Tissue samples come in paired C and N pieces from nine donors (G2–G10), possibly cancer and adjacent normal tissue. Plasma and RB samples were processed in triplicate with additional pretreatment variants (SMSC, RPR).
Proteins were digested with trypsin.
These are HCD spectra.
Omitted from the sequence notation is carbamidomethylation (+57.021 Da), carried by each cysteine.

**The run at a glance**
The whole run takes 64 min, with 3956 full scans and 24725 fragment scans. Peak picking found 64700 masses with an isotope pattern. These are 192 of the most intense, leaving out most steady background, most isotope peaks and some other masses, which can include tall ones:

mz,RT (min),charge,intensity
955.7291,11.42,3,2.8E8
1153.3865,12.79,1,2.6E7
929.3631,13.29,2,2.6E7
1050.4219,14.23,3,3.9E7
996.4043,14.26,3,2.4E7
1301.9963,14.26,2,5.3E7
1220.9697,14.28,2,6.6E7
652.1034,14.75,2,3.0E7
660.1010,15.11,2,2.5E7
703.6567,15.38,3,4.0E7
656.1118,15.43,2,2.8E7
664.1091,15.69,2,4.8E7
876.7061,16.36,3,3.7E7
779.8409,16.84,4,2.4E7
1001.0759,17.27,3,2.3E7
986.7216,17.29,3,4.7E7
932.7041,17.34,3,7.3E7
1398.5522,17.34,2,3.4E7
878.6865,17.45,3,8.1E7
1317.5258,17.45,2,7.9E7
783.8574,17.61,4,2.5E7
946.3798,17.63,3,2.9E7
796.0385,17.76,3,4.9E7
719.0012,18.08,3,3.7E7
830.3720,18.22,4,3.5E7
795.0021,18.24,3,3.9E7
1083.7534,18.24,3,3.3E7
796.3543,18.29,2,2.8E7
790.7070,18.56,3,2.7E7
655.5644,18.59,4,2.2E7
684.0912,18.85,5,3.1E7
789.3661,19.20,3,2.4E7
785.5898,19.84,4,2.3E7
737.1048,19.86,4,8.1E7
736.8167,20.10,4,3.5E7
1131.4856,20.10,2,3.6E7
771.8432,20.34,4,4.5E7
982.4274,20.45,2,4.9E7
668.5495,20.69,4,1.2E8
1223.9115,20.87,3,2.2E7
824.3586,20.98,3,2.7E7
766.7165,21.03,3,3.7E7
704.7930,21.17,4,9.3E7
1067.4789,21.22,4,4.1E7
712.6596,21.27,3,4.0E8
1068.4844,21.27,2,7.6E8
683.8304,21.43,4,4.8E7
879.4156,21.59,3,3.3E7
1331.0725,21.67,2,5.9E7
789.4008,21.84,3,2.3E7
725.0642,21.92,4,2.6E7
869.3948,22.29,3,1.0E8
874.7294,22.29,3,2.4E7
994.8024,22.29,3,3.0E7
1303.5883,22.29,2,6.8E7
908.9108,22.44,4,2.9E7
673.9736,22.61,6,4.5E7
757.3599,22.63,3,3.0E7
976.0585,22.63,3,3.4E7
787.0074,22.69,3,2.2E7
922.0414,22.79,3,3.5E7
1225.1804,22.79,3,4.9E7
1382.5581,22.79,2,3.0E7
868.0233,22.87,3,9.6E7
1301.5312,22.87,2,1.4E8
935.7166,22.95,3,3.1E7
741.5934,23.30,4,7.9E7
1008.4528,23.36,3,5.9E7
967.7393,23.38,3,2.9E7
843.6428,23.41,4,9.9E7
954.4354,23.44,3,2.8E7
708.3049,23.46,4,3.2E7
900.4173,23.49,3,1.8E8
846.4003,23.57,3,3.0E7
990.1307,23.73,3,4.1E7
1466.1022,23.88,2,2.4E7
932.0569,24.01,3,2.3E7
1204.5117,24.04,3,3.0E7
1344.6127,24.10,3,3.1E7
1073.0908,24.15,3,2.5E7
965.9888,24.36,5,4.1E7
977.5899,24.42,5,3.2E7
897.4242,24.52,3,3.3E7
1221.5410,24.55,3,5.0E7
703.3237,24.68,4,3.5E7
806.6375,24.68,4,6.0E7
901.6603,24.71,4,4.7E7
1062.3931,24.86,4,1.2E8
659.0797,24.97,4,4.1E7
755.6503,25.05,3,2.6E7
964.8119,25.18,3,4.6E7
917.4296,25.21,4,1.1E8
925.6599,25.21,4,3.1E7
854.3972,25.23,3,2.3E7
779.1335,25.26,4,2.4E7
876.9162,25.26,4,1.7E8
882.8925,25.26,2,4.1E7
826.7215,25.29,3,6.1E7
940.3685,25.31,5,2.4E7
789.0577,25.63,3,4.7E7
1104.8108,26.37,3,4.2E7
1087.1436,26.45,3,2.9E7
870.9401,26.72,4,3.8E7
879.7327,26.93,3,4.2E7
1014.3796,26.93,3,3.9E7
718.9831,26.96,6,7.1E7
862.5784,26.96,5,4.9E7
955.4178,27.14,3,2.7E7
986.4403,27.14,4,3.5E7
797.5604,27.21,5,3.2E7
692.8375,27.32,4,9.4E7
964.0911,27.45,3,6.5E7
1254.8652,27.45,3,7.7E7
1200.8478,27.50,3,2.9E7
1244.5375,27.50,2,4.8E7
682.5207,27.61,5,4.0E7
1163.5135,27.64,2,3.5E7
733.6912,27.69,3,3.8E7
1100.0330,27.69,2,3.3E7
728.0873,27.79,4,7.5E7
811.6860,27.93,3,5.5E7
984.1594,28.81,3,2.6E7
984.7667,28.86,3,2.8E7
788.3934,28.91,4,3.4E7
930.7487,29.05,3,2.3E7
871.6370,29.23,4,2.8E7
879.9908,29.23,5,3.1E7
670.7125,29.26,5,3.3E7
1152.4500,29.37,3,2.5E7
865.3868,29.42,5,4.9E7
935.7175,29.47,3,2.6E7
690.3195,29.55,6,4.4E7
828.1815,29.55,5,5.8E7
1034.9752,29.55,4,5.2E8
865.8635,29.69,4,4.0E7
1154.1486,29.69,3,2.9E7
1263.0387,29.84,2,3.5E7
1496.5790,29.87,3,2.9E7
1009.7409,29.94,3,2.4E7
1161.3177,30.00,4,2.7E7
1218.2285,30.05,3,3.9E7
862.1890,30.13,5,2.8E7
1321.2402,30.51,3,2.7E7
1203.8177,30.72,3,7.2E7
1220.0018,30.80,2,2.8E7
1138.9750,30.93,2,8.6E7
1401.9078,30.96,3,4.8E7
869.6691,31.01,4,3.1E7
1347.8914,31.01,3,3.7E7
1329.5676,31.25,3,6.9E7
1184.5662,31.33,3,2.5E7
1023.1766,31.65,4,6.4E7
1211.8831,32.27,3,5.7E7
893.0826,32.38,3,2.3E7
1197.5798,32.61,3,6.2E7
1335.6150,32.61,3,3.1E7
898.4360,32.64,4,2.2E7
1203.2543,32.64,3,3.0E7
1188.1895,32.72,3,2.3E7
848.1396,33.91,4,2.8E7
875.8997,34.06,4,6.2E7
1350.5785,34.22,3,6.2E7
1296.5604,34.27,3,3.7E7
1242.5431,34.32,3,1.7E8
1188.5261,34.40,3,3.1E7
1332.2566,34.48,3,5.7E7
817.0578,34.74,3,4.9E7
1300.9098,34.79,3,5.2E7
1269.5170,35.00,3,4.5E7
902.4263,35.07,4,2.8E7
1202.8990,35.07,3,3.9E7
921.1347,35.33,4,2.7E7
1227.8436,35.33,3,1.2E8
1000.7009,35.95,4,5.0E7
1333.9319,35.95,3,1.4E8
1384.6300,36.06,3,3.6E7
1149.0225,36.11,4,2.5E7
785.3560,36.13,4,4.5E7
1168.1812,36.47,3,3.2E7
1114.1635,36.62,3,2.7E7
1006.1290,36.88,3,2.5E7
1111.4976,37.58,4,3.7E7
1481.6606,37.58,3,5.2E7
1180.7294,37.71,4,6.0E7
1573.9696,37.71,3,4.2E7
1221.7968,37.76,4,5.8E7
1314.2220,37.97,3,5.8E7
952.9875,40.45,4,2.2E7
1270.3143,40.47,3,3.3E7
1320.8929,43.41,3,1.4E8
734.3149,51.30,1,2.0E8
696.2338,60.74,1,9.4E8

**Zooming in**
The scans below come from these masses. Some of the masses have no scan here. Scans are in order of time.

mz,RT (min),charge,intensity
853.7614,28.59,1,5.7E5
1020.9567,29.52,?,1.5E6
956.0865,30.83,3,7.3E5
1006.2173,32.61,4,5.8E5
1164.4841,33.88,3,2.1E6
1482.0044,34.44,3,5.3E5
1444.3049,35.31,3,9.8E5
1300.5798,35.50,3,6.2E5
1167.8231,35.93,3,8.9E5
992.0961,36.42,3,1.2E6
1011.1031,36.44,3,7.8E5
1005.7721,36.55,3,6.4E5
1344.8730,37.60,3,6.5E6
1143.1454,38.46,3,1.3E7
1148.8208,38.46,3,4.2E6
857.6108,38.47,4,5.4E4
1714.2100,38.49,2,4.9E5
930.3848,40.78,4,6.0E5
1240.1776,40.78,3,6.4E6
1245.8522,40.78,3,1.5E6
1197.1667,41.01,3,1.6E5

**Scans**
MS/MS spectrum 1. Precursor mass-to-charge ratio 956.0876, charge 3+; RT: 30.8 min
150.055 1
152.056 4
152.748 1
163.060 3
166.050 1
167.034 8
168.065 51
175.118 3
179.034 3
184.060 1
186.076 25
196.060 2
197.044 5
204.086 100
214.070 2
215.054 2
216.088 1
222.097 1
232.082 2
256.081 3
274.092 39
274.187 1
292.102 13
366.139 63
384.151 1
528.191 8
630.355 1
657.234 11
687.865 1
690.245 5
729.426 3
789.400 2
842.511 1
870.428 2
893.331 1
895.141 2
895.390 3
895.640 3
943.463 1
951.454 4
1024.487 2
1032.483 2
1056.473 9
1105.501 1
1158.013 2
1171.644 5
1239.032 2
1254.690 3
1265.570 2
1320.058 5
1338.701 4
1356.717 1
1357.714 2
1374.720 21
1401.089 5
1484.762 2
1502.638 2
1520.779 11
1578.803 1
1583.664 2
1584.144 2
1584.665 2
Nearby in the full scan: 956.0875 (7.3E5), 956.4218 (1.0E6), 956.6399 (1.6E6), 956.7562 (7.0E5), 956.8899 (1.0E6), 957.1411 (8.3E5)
Ion assignments:
- 175.118: y1 +R
- 274.187: y2 +V
- 630.355: y5 +NEL
- 729.426: y6 +V
- 842.511: y7 +I
- 168.065: oxonium HexNAc-2H2O
- 186.076: oxonium HexNAc-H2O
- 204.086: oxonium HexNAc
- 274.092: oxonium NeuAc-H2O
- 292.102: oxonium NeuAc
- 366.139: oxonium HexHexNAc
- 528.191: oxonium Hex2HexNAc
- 657.234: oxonium HexHexNAcNeuAc
- 687.865: Y1 2+
- 789.400: Y2 2+
- 870.428: Y3 2+
- 951.454: Y4 2+
- 1032.483: Y5 2+
- 1171.644: Y0
- 1374.720: Y1
- 1520.779: Y1+Fuc
Top candidate: N(+1694.60)NTIVNELVR
Certainty: strong, 90%

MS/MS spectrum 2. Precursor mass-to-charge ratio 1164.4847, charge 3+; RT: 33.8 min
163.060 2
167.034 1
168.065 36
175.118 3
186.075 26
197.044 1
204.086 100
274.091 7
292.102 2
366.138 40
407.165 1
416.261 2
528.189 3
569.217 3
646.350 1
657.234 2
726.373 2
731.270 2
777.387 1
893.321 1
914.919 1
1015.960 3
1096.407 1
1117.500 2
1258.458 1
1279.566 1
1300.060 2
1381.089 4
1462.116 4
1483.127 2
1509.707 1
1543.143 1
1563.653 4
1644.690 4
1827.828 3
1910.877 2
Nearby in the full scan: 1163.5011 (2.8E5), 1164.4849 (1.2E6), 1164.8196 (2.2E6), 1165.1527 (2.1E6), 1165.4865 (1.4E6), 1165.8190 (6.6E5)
Ion assignments:
- 175.118: y1 +R
- 416.261: y3 +QI
- 646.350: y5 +TE
- 777.387: y6 +M
- 168.065: oxonium HexNAc-2H2O
- 186.075: oxonium HexNAc-H2O
- 204.086: oxonium HexNAc
- 366.138: oxonium HexHexNAc
- 528.189: oxonium Hex2HexNAc
- 1015.960: Y1 2+
- 1117.500: Y2 2+
- 1279.566: Y4 2+
- 1827.828: Y0
Top candidate: GTFTDCALANMTEQIR, glycosylated (about 1664 Da of glycan, composition uncertain)
Certainty: strong, 90%

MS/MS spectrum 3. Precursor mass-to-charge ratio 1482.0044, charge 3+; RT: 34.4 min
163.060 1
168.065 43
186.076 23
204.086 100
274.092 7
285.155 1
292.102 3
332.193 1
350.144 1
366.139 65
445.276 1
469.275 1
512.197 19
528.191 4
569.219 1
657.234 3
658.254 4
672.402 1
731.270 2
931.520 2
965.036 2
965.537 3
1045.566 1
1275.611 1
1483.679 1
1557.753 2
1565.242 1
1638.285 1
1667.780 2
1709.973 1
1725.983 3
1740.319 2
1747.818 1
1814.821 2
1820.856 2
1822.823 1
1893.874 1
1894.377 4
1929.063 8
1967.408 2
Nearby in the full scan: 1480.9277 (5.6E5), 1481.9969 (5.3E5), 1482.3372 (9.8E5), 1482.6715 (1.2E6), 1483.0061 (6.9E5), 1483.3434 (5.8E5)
Ion assignments:
- 332.193: y3 +GQK
- 445.276: y4 +L
- 672.402: y7 +GAV
- 931.520: y10 +GTT
- 1045.566: y11 +N
- 285.155: b3 +GLN
- 469.275: b5 +IA
- 168.065: oxonium HexNAc-2H2O
- 186.076: oxonium HexNAc-H2O
- 204.086: oxonium HexNAc
- 366.139: oxonium HexHexNAc
- 528.191: oxonium Hex2HexNAc
- 965.036: Y1 2+
- 1725.983: Y0
- 1929.063: Y1
- 965.537: Y1 2+ isotope
Top candidate: GLNIALVNGTTGAVLGQK carrying about 2718 Da of N-glycan of unsettled composition
Certainty: strong, 90%

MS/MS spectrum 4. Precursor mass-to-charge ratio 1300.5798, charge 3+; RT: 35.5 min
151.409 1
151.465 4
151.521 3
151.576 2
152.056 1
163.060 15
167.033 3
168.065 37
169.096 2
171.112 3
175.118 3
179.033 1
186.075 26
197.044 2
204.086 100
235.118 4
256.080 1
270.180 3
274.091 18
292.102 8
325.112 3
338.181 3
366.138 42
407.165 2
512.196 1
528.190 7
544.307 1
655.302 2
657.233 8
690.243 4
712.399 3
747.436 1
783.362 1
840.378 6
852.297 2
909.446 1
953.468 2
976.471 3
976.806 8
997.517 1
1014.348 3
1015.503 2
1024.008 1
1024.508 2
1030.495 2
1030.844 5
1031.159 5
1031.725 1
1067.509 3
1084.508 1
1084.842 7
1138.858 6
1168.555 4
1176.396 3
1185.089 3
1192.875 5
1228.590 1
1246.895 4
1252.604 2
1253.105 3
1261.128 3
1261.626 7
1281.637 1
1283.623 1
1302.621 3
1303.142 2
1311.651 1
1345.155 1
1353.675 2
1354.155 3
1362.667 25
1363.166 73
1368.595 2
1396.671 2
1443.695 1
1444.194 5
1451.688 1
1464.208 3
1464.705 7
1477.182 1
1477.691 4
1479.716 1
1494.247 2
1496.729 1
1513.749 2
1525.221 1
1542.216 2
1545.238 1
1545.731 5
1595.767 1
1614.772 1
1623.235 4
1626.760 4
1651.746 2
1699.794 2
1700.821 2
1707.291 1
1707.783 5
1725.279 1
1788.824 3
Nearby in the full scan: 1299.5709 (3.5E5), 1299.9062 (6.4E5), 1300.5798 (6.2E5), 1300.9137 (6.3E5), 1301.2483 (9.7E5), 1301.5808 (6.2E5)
Ion assignments:
- 175.118: y1 +R
- 338.181: y2 +Y
- 655.302: y5 +STE
- 783.362: y6 +Q
- 840.378: y7 +G
- 953.468: y8 +L
- 1067.509: y9 +N
- 1168.555: y10 +T
- 1281.637: y11 +L
- 1496.729: y13 +TN
- 171.112: b2 +GL
- 270.180: b3 +V
- 168.065: oxonium HexNAc-2H2O
- 186.075: oxonium HexNAc-H2O
- 204.086: oxonium HexNAc
- 366.138: oxonium HexHexNAc
- 528.190: oxonium Hex2HexNAc
- 976.471: Y2 3+
- 1030.495: Y3 3+
- 1084.508: Y4 3+
- 1261.128: Y0 2+
- 1362.667: Y1 2+
- 1464.208: Y2 2+
- 1545.238: Y3 2+
- 1707.291: Y5 2+
- 235.118: int(PH)
- 976.806: Y2 3+ isotope
- 1261.626: Y0 2+ isotope
- 1363.166: Y1 2+ isotope
- 1464.705: Y2 2+ isotope
Top candidate: GLVMNYPHITNLTNLGQSTEYR plus an N-glycan near 1378 Da; its composition is open
Certainty: strong, 90%

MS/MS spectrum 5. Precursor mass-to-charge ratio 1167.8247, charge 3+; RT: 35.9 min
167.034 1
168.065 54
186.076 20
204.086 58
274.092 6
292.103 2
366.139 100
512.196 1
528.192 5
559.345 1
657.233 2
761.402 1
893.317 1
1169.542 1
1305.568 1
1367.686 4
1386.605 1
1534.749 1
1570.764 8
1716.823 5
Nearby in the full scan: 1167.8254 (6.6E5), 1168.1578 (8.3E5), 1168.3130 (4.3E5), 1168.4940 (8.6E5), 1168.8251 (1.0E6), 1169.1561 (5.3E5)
Ion assignments: -
Top candidate: no confident match

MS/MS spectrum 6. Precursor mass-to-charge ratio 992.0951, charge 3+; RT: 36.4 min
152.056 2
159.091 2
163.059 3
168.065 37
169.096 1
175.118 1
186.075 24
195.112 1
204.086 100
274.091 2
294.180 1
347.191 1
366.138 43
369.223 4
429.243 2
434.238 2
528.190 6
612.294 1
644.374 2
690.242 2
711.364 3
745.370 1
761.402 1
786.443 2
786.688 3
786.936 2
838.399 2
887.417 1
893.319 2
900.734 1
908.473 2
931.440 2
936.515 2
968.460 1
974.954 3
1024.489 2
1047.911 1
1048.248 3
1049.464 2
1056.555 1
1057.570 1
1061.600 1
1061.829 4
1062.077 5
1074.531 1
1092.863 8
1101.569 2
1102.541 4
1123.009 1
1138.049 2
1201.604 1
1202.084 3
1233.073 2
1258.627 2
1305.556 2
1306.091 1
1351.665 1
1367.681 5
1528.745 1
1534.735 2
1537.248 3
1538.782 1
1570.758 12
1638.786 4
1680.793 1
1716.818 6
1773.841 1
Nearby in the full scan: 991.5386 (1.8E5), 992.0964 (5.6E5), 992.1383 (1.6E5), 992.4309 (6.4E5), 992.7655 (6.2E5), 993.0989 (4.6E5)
Ion assignments:
- 347.191: y3 +AEK
- 761.402: y7
- 908.473: y8 +F
- 429.243: y4-NH3
- 1074.531: b10-H2O
- 168.065: oxonium HexNAc-2H2O
- 186.075: oxonium HexNAc-H2O
- 204.086: oxonium HexNAc
- 366.138: oxonium HexHexNAc
- 528.190: oxonium Hex2HexNAc
- 887.417: Y2 2+
- 968.460: Y3 2+
- 1049.464: Y4 2+
- 1367.681: Y0
- 1570.758: Y1
- 1716.818: Y1+Fuc
- 1773.841: Y2
Top candidate: N(+1606.59)MTLFSDLVAEK
Certainty: strong, 90%

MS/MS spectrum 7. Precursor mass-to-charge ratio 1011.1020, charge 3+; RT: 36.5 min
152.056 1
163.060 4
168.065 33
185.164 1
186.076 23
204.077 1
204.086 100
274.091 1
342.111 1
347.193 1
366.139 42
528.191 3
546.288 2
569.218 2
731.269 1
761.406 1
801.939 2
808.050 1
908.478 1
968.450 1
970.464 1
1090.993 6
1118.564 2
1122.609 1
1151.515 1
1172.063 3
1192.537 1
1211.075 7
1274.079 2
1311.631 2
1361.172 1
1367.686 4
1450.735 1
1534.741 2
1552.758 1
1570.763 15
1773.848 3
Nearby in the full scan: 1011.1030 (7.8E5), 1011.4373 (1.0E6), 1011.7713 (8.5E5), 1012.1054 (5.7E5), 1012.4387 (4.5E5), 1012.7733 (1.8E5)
Ion assignments:
- 347.193: y3 +AEK
- 761.406: y7
- 908.478: y8 +F
- 1122.609: y10 +TL
- 168.065: oxonium HexNAc-2H2O
- 186.076: oxonium HexNAc-H2O
- 204.086: oxonium HexNAc
- 366.139: oxonium HexHexNAc
- 528.191: oxonium Hex2HexNAc
- 968.450: Y3 2+
- 1367.686: Y0
- 1570.763: Y1
- 1773.848: Y2
Top candidate: N(+1663.61)MTLFSDLVAEK
Certainty: strong, 90%

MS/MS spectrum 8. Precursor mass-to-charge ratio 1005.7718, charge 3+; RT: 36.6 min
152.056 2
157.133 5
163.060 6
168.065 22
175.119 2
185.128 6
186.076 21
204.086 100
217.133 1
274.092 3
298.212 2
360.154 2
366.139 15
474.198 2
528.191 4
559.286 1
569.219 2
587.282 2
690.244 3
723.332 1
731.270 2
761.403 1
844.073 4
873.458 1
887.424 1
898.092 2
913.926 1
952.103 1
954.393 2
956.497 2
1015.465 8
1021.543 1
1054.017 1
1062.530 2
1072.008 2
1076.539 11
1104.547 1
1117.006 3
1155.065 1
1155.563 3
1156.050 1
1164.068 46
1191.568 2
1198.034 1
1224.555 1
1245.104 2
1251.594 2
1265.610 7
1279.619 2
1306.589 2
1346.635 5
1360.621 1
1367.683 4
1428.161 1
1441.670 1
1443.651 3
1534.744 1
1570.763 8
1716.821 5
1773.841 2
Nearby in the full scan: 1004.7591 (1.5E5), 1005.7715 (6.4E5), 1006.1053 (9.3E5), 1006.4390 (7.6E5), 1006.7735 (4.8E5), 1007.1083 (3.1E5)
Ion assignments: -
Top candidate: no reliable match

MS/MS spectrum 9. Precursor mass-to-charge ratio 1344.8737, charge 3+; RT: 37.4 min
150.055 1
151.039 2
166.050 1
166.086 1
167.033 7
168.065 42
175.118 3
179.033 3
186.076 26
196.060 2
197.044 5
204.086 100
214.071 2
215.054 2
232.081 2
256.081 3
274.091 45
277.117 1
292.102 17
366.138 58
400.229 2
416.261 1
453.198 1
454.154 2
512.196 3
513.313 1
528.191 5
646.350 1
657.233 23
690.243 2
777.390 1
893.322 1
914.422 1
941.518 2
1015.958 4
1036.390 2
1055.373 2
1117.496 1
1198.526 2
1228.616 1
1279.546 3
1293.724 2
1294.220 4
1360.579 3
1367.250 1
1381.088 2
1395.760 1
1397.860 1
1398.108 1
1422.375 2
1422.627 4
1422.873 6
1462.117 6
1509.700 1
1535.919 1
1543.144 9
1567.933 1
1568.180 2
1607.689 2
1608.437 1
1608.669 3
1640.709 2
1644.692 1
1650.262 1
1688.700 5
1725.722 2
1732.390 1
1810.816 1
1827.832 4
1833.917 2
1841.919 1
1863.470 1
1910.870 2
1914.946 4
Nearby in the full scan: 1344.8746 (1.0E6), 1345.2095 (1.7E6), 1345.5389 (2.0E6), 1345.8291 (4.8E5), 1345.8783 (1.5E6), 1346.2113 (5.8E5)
Ion assignments:
- 175.118: y1 +R
- 416.261: y3 +QI
- 646.350: y5 +TE
- 777.390: y6 +M
- 168.065: oxonium HexNAc-2H2O
- 186.076: oxonium HexNAc-H2O
- 204.086: oxonium HexNAc
- 274.091: oxonium NeuAc-H2O
- 292.102: oxonium NeuAc
- 366.138: oxonium HexHexNAc
- 528.191: oxonium Hex2HexNAc
- 657.233: oxonium HexHexNAcNeuAc
- 914.422: Y0 2+
- 1015.958: Y1 2+
- 1117.496: Y2 2+
- 1198.526: Y3 2+
- 1279.546: Y4 2+
- 1360.579: Y5 2+
- 1827.832: Y0
Top candidate: GTFTDCALANMTEQIR plus an N-glycan near 2205 Da; its composition is open
Certainty: strong, 90%

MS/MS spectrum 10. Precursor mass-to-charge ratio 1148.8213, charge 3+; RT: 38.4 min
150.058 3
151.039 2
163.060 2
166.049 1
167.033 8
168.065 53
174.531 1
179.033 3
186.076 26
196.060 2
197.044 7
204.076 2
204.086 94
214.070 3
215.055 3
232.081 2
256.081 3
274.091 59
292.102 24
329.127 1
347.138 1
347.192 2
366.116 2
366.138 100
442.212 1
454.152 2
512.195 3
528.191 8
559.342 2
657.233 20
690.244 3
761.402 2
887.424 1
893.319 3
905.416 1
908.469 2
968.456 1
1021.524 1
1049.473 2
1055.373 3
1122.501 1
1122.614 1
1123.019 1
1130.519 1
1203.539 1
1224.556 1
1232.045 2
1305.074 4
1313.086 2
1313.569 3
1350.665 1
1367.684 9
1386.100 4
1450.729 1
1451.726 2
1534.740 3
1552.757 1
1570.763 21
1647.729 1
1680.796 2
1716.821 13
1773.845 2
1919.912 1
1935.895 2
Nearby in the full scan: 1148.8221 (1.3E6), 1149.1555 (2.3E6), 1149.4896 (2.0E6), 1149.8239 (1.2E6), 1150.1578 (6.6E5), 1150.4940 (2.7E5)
Ion assignments:
- 347.192: y3 +AEK
- 559.342: y5 +LV
- 761.402: y7 +SD
- 908.469: y8 +F
- 1122.614: y10 +TL
- 347.138: b3 +NMT
- 329.127: b3-H2O
- 442.212: b4-H2O
- 905.416: b8-NH3
- 168.065: oxonium HexNAc-2H2O
- 186.076: oxonium HexNAc-H2O
- 204.086: oxonium HexNAc
- 366.138: oxonium HexHexNAc
- 512.195: oxonium HexHexNAcFuc
- 528.191: oxonium Hex2HexNAc
- 887.424: Y2 2+
- 968.456: Y3 2+
- 1049.473: Y4 2+
- 1367.684: Y0
- 1570.763: Y1
- 1716.821: Y1+Fuc
- 1773.845: Y2
- 1919.912: Y2+Fuc
- 1935.895: Y3
Top candidate: NMTLFSDLVAEK carrying about 2077 Da of N-glycan of unsettled composition
Certainty: strong, 90%

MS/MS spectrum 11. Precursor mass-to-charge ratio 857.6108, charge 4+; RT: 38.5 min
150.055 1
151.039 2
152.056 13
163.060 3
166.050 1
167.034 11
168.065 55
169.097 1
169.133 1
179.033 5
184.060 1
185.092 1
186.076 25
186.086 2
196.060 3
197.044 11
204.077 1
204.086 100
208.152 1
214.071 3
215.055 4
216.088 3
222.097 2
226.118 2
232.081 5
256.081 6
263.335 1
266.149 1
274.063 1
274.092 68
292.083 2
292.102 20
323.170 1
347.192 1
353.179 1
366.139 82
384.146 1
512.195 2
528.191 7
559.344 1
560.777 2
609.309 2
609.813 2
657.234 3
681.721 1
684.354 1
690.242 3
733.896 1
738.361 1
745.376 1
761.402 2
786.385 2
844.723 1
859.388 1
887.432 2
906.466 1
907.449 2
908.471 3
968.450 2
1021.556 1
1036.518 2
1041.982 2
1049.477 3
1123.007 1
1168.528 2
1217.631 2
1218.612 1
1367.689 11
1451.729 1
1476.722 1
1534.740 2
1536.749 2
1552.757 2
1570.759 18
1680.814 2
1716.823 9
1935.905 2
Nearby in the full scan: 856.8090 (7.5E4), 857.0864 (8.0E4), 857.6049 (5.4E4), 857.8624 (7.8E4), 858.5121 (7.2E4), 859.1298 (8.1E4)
Ion assignments:
- 347.192: y3 +AEK
- 559.344: y5 +LV
- 761.402: y7 +SD
- 908.471: y8 +F
- 1021.556: y9 +L
- 168.065: oxonium HexNAc-2H2O
- 186.076: oxonium HexNAc-H2O
- 204.086: oxonium HexNAc
- 274.092: oxonium NeuAc-H2O
- 292.102: oxonium NeuAc
- 366.139: oxonium HexHexNAc
- 512.195: oxonium HexHexNAcFuc
- 528.191: oxonium Hex2HexNAc
- 657.234: oxonium HexHexNAcNeuAc
- 887.432: Y2 2+
- 968.450: Y3 2+
- 1049.477: Y4 2+
- 1367.689: Y0
- 1570.759: Y1
- 1716.823: Y1+Fuc
- 1935.905: Y3
Top candidate: N(+2059.73)MTLFSDLVAEK
Certainty: strong, 90%

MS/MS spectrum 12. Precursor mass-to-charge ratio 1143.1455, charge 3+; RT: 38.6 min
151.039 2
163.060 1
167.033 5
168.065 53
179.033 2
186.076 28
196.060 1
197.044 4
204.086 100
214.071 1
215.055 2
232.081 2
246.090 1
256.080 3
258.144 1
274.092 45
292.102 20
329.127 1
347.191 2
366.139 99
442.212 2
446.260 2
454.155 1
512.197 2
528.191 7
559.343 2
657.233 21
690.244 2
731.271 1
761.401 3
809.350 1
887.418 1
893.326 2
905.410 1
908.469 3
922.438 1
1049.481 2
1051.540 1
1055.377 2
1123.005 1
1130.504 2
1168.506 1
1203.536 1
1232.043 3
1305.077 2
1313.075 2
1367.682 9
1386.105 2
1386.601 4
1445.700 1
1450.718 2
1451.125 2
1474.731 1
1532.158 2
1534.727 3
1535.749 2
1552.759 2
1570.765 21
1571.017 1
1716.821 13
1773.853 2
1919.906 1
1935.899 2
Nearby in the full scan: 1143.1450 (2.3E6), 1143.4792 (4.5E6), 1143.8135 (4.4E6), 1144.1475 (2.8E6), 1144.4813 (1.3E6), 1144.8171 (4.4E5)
Ion assignments:
- 347.191: y3 +AEK
- 446.260: y4 +V
- 559.343: y5 +L
- 761.401: y7 +SD
- 908.469: y8 +F
- 246.090: b2 +NM
- 809.350: b7
- 922.438: b8 +L
- 258.144: y2-H2O
- 329.127: b3-H2O
- 442.212: b4-H2O
- 905.410: b8-NH3
- 168.065: oxonium HexNAc-2H2O
- 186.076: oxonium HexNAc-H2O
- 204.086: oxonium HexNAc
- 274.092: oxonium NeuAc-H2O
- 292.102: oxonium NeuAc
- 366.139: oxonium HexHexNAc
- 512.197: oxonium HexHexNAcFuc
- 528.191: oxonium Hex2HexNAc
- 657.233: oxonium HexHexNAcNeuAc
- 887.418: Y2 2+
- 1049.481: Y4 2+
- 1130.504: Y5 2+
- 1367.682: Y0
- 1570.765: Y1
- 1716.821: Y1+Fuc
- 1773.853: Y2
- 1919.906: Y2+Fuc
- 1935.899: Y3
Top candidate: N(+2059.73)MTLFSDLVAEK
Certainty: strong, 90%

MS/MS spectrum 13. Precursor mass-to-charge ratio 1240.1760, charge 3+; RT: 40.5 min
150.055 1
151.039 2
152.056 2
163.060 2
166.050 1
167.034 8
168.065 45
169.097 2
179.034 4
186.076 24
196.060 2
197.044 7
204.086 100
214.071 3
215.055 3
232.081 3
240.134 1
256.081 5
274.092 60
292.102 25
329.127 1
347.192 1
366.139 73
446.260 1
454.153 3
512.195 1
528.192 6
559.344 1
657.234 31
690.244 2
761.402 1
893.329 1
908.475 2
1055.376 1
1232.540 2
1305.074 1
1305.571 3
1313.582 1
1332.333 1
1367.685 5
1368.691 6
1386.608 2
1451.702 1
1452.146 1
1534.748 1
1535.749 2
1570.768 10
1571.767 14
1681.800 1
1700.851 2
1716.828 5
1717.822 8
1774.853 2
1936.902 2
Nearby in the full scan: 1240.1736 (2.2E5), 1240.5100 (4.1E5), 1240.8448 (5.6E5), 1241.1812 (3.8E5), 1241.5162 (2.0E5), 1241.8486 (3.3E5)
Ion assignments:
- 347.192: y3 +AEK
- 446.260: y4 +V
- 559.344: y5 +L
- 761.402: y7 +SD
- 908.475: y8 +F
- 329.127: b3-H2O
- 168.065: oxonium HexNAc-2H2O
- 186.076: oxonium HexNAc-H2O
- 204.086: oxonium HexNAc
- 274.092: oxonium NeuAc-H2O
- 292.102: oxonium NeuAc
- 366.139: oxonium HexHexNAc
- 512.195: oxonium HexHexNAcFuc
- 528.192: oxonium Hex2HexNAc
- 657.234: oxonium HexHexNAcNeuAc
- 1367.685: Y0
- 1570.768: Y1
- 1716.828: Y1+Fuc
- 1368.691: Y0 isotope
- 1571.767: Y1 isotope
- 1717.822: Y1+Fuc isotope
Top candidate: N(+2350.83)MTLFSDLVAEK
Certainty: strong, 90%

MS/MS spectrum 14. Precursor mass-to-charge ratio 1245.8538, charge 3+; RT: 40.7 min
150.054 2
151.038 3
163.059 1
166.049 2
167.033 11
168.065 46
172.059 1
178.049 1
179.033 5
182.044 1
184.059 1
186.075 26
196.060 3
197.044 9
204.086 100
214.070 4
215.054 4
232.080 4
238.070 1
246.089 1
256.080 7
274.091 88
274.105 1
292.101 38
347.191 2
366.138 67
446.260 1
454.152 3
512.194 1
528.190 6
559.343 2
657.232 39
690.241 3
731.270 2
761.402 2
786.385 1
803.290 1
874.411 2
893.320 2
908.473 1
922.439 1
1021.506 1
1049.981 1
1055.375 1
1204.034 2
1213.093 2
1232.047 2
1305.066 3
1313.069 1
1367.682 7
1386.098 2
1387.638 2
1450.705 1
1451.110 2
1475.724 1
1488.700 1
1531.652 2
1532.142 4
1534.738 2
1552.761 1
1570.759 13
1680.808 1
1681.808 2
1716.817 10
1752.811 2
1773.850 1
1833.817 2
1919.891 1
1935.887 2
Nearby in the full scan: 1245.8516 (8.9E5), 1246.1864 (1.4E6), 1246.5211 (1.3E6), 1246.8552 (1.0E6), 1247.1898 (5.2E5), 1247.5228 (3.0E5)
Ion assignments:
- 347.191: y3 +AEK
- 446.260: y4 +V
- 559.343: y5 +L
- 761.402: y7 +SD
- 908.473: y8 +F
- 246.089: b2 +NM
- 922.439: b8
- 1021.506: b9 +V
- 168.065: oxonium HexNAc-2H2O
- 186.075: oxonium HexNAc-H2O
- 204.086: oxonium HexNAc
- 274.091: oxonium NeuAc-H2O
- 292.101: oxonium NeuAc
- 366.138: oxonium HexHexNAc
- 512.194: oxonium HexHexNAcFuc
- 528.190: oxonium Hex2HexNAc
- 657.232: oxonium HexHexNAcNeuAc
- 1367.682: Y0
- 1570.759: Y1
- 1716.817: Y1+Fuc
- 1773.850: Y2
- 1919.891: Y2+Fuc
- 1935.887: Y3
Top candidate: NMTLFSDLVAEK plus an N-glycan near 2368 Da; its composition is open
Certainty: strong, 90%

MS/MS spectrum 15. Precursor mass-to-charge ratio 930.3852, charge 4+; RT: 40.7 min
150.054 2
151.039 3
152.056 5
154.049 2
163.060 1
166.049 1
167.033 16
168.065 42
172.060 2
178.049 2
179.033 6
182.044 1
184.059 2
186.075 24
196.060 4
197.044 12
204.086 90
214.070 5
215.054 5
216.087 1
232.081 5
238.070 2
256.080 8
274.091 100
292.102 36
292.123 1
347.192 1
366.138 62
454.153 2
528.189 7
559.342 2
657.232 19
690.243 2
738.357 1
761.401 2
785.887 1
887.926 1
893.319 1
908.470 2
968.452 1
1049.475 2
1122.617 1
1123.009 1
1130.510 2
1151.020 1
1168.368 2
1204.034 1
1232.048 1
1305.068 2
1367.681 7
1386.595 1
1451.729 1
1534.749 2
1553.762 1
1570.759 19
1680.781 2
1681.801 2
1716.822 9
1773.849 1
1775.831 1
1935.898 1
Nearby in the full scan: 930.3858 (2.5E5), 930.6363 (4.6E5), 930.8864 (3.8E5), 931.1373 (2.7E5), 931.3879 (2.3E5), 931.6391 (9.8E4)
Ion assignments: -
Top candidate: none found

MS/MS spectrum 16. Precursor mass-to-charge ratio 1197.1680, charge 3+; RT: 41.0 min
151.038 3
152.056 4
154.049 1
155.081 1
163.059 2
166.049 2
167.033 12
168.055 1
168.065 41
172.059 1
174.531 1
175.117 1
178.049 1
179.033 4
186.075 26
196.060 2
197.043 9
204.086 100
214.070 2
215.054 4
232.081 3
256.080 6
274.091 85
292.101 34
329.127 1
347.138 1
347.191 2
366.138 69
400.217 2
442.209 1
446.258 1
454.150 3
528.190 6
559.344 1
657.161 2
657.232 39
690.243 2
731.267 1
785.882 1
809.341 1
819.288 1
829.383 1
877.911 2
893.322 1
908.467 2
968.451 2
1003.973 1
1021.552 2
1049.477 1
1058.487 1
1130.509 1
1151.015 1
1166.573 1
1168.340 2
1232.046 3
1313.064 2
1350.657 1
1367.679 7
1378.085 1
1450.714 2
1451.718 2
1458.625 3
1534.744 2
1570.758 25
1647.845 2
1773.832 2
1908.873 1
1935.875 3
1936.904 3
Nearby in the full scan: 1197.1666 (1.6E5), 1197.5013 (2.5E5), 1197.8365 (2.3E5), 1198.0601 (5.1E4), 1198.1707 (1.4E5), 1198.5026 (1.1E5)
Ion assignments:
- 347.191: y3 +AEK
- 446.258: y4 +V
- 559.344: y5 +L
- 908.467: y8 +FSD
- 1021.552: y9 +L
- 347.138: b3 +NMT
- 809.341: b7
- 329.127: b3-H2O
- 442.209: b4-H2O
- 168.065: oxonium HexNAc-2H2O
- 186.075: oxonium HexNAc-H2O
- 204.086: oxonium HexNAc
- 274.091: oxonium NeuAc-H2O
- 292.101: oxonium NeuAc
- 366.138: oxonium HexHexNAc
- 528.190: oxonium Hex2HexNAc
- 657.232: oxonium HexHexNAcNeuAc
- 785.882: Y1 2+
- 968.451: Y3 2+
- 1049.477: Y4 2+
- 1130.509: Y5 2+
- 1367.679: Y0
- 1570.758: Y1
- 1773.832: Y2
- 1935.875: Y3
Top candidate: NMTLFSDLVAEK carrying about 2222 Da of N-glycan of unsettled composition
Certainty: strong, 90%

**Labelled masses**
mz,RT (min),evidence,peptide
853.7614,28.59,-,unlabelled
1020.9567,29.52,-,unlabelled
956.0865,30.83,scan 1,N(+1694.60)NTIVNELVR
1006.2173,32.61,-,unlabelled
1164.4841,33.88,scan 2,GTFTDCALANMTEQIR plus an N-glycan near 1664 Da; its composition is open
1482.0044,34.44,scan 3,GLNIALVNGTTGAVLGQK plus an N-glycan near 2718 Da; its composition is open
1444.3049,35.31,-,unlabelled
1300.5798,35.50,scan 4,"GLVMNYPHITNLTNLGQSTEYR with an N-glycan of about 1378 Da, composition not settled"
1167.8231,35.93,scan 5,unlabelled
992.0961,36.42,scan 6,N(+1606.59)MTLFSDLVAEK
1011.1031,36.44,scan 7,N(+1663.61)MTLFSDLVAEK
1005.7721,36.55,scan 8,unlabelled
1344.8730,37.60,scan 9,GTFTDCALANMTEQIR plus an N-glycan near 2205 Da; its composition is open
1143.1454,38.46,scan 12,N(+2059.73)MTLFSDLVAEK
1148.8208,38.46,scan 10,"NMTLFSDLVAEK with an N-glycan of about 2077 Da, composition not settled"
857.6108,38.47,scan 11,N(+2059.73)MTLFSDLVAEK
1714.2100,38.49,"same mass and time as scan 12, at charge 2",N(+2059.73)MTLFSDLVAEK
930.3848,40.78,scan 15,unlabelled
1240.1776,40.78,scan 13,N(+2350.83)MTLFSDLVAEK
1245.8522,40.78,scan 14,NMTLFSDLVAEK carrying about 2368 Da of N-glycan of unsettled composition
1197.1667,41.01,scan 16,NMTLFSDLVAEK carrying about 2222 Da of N-glycan of unsettled composition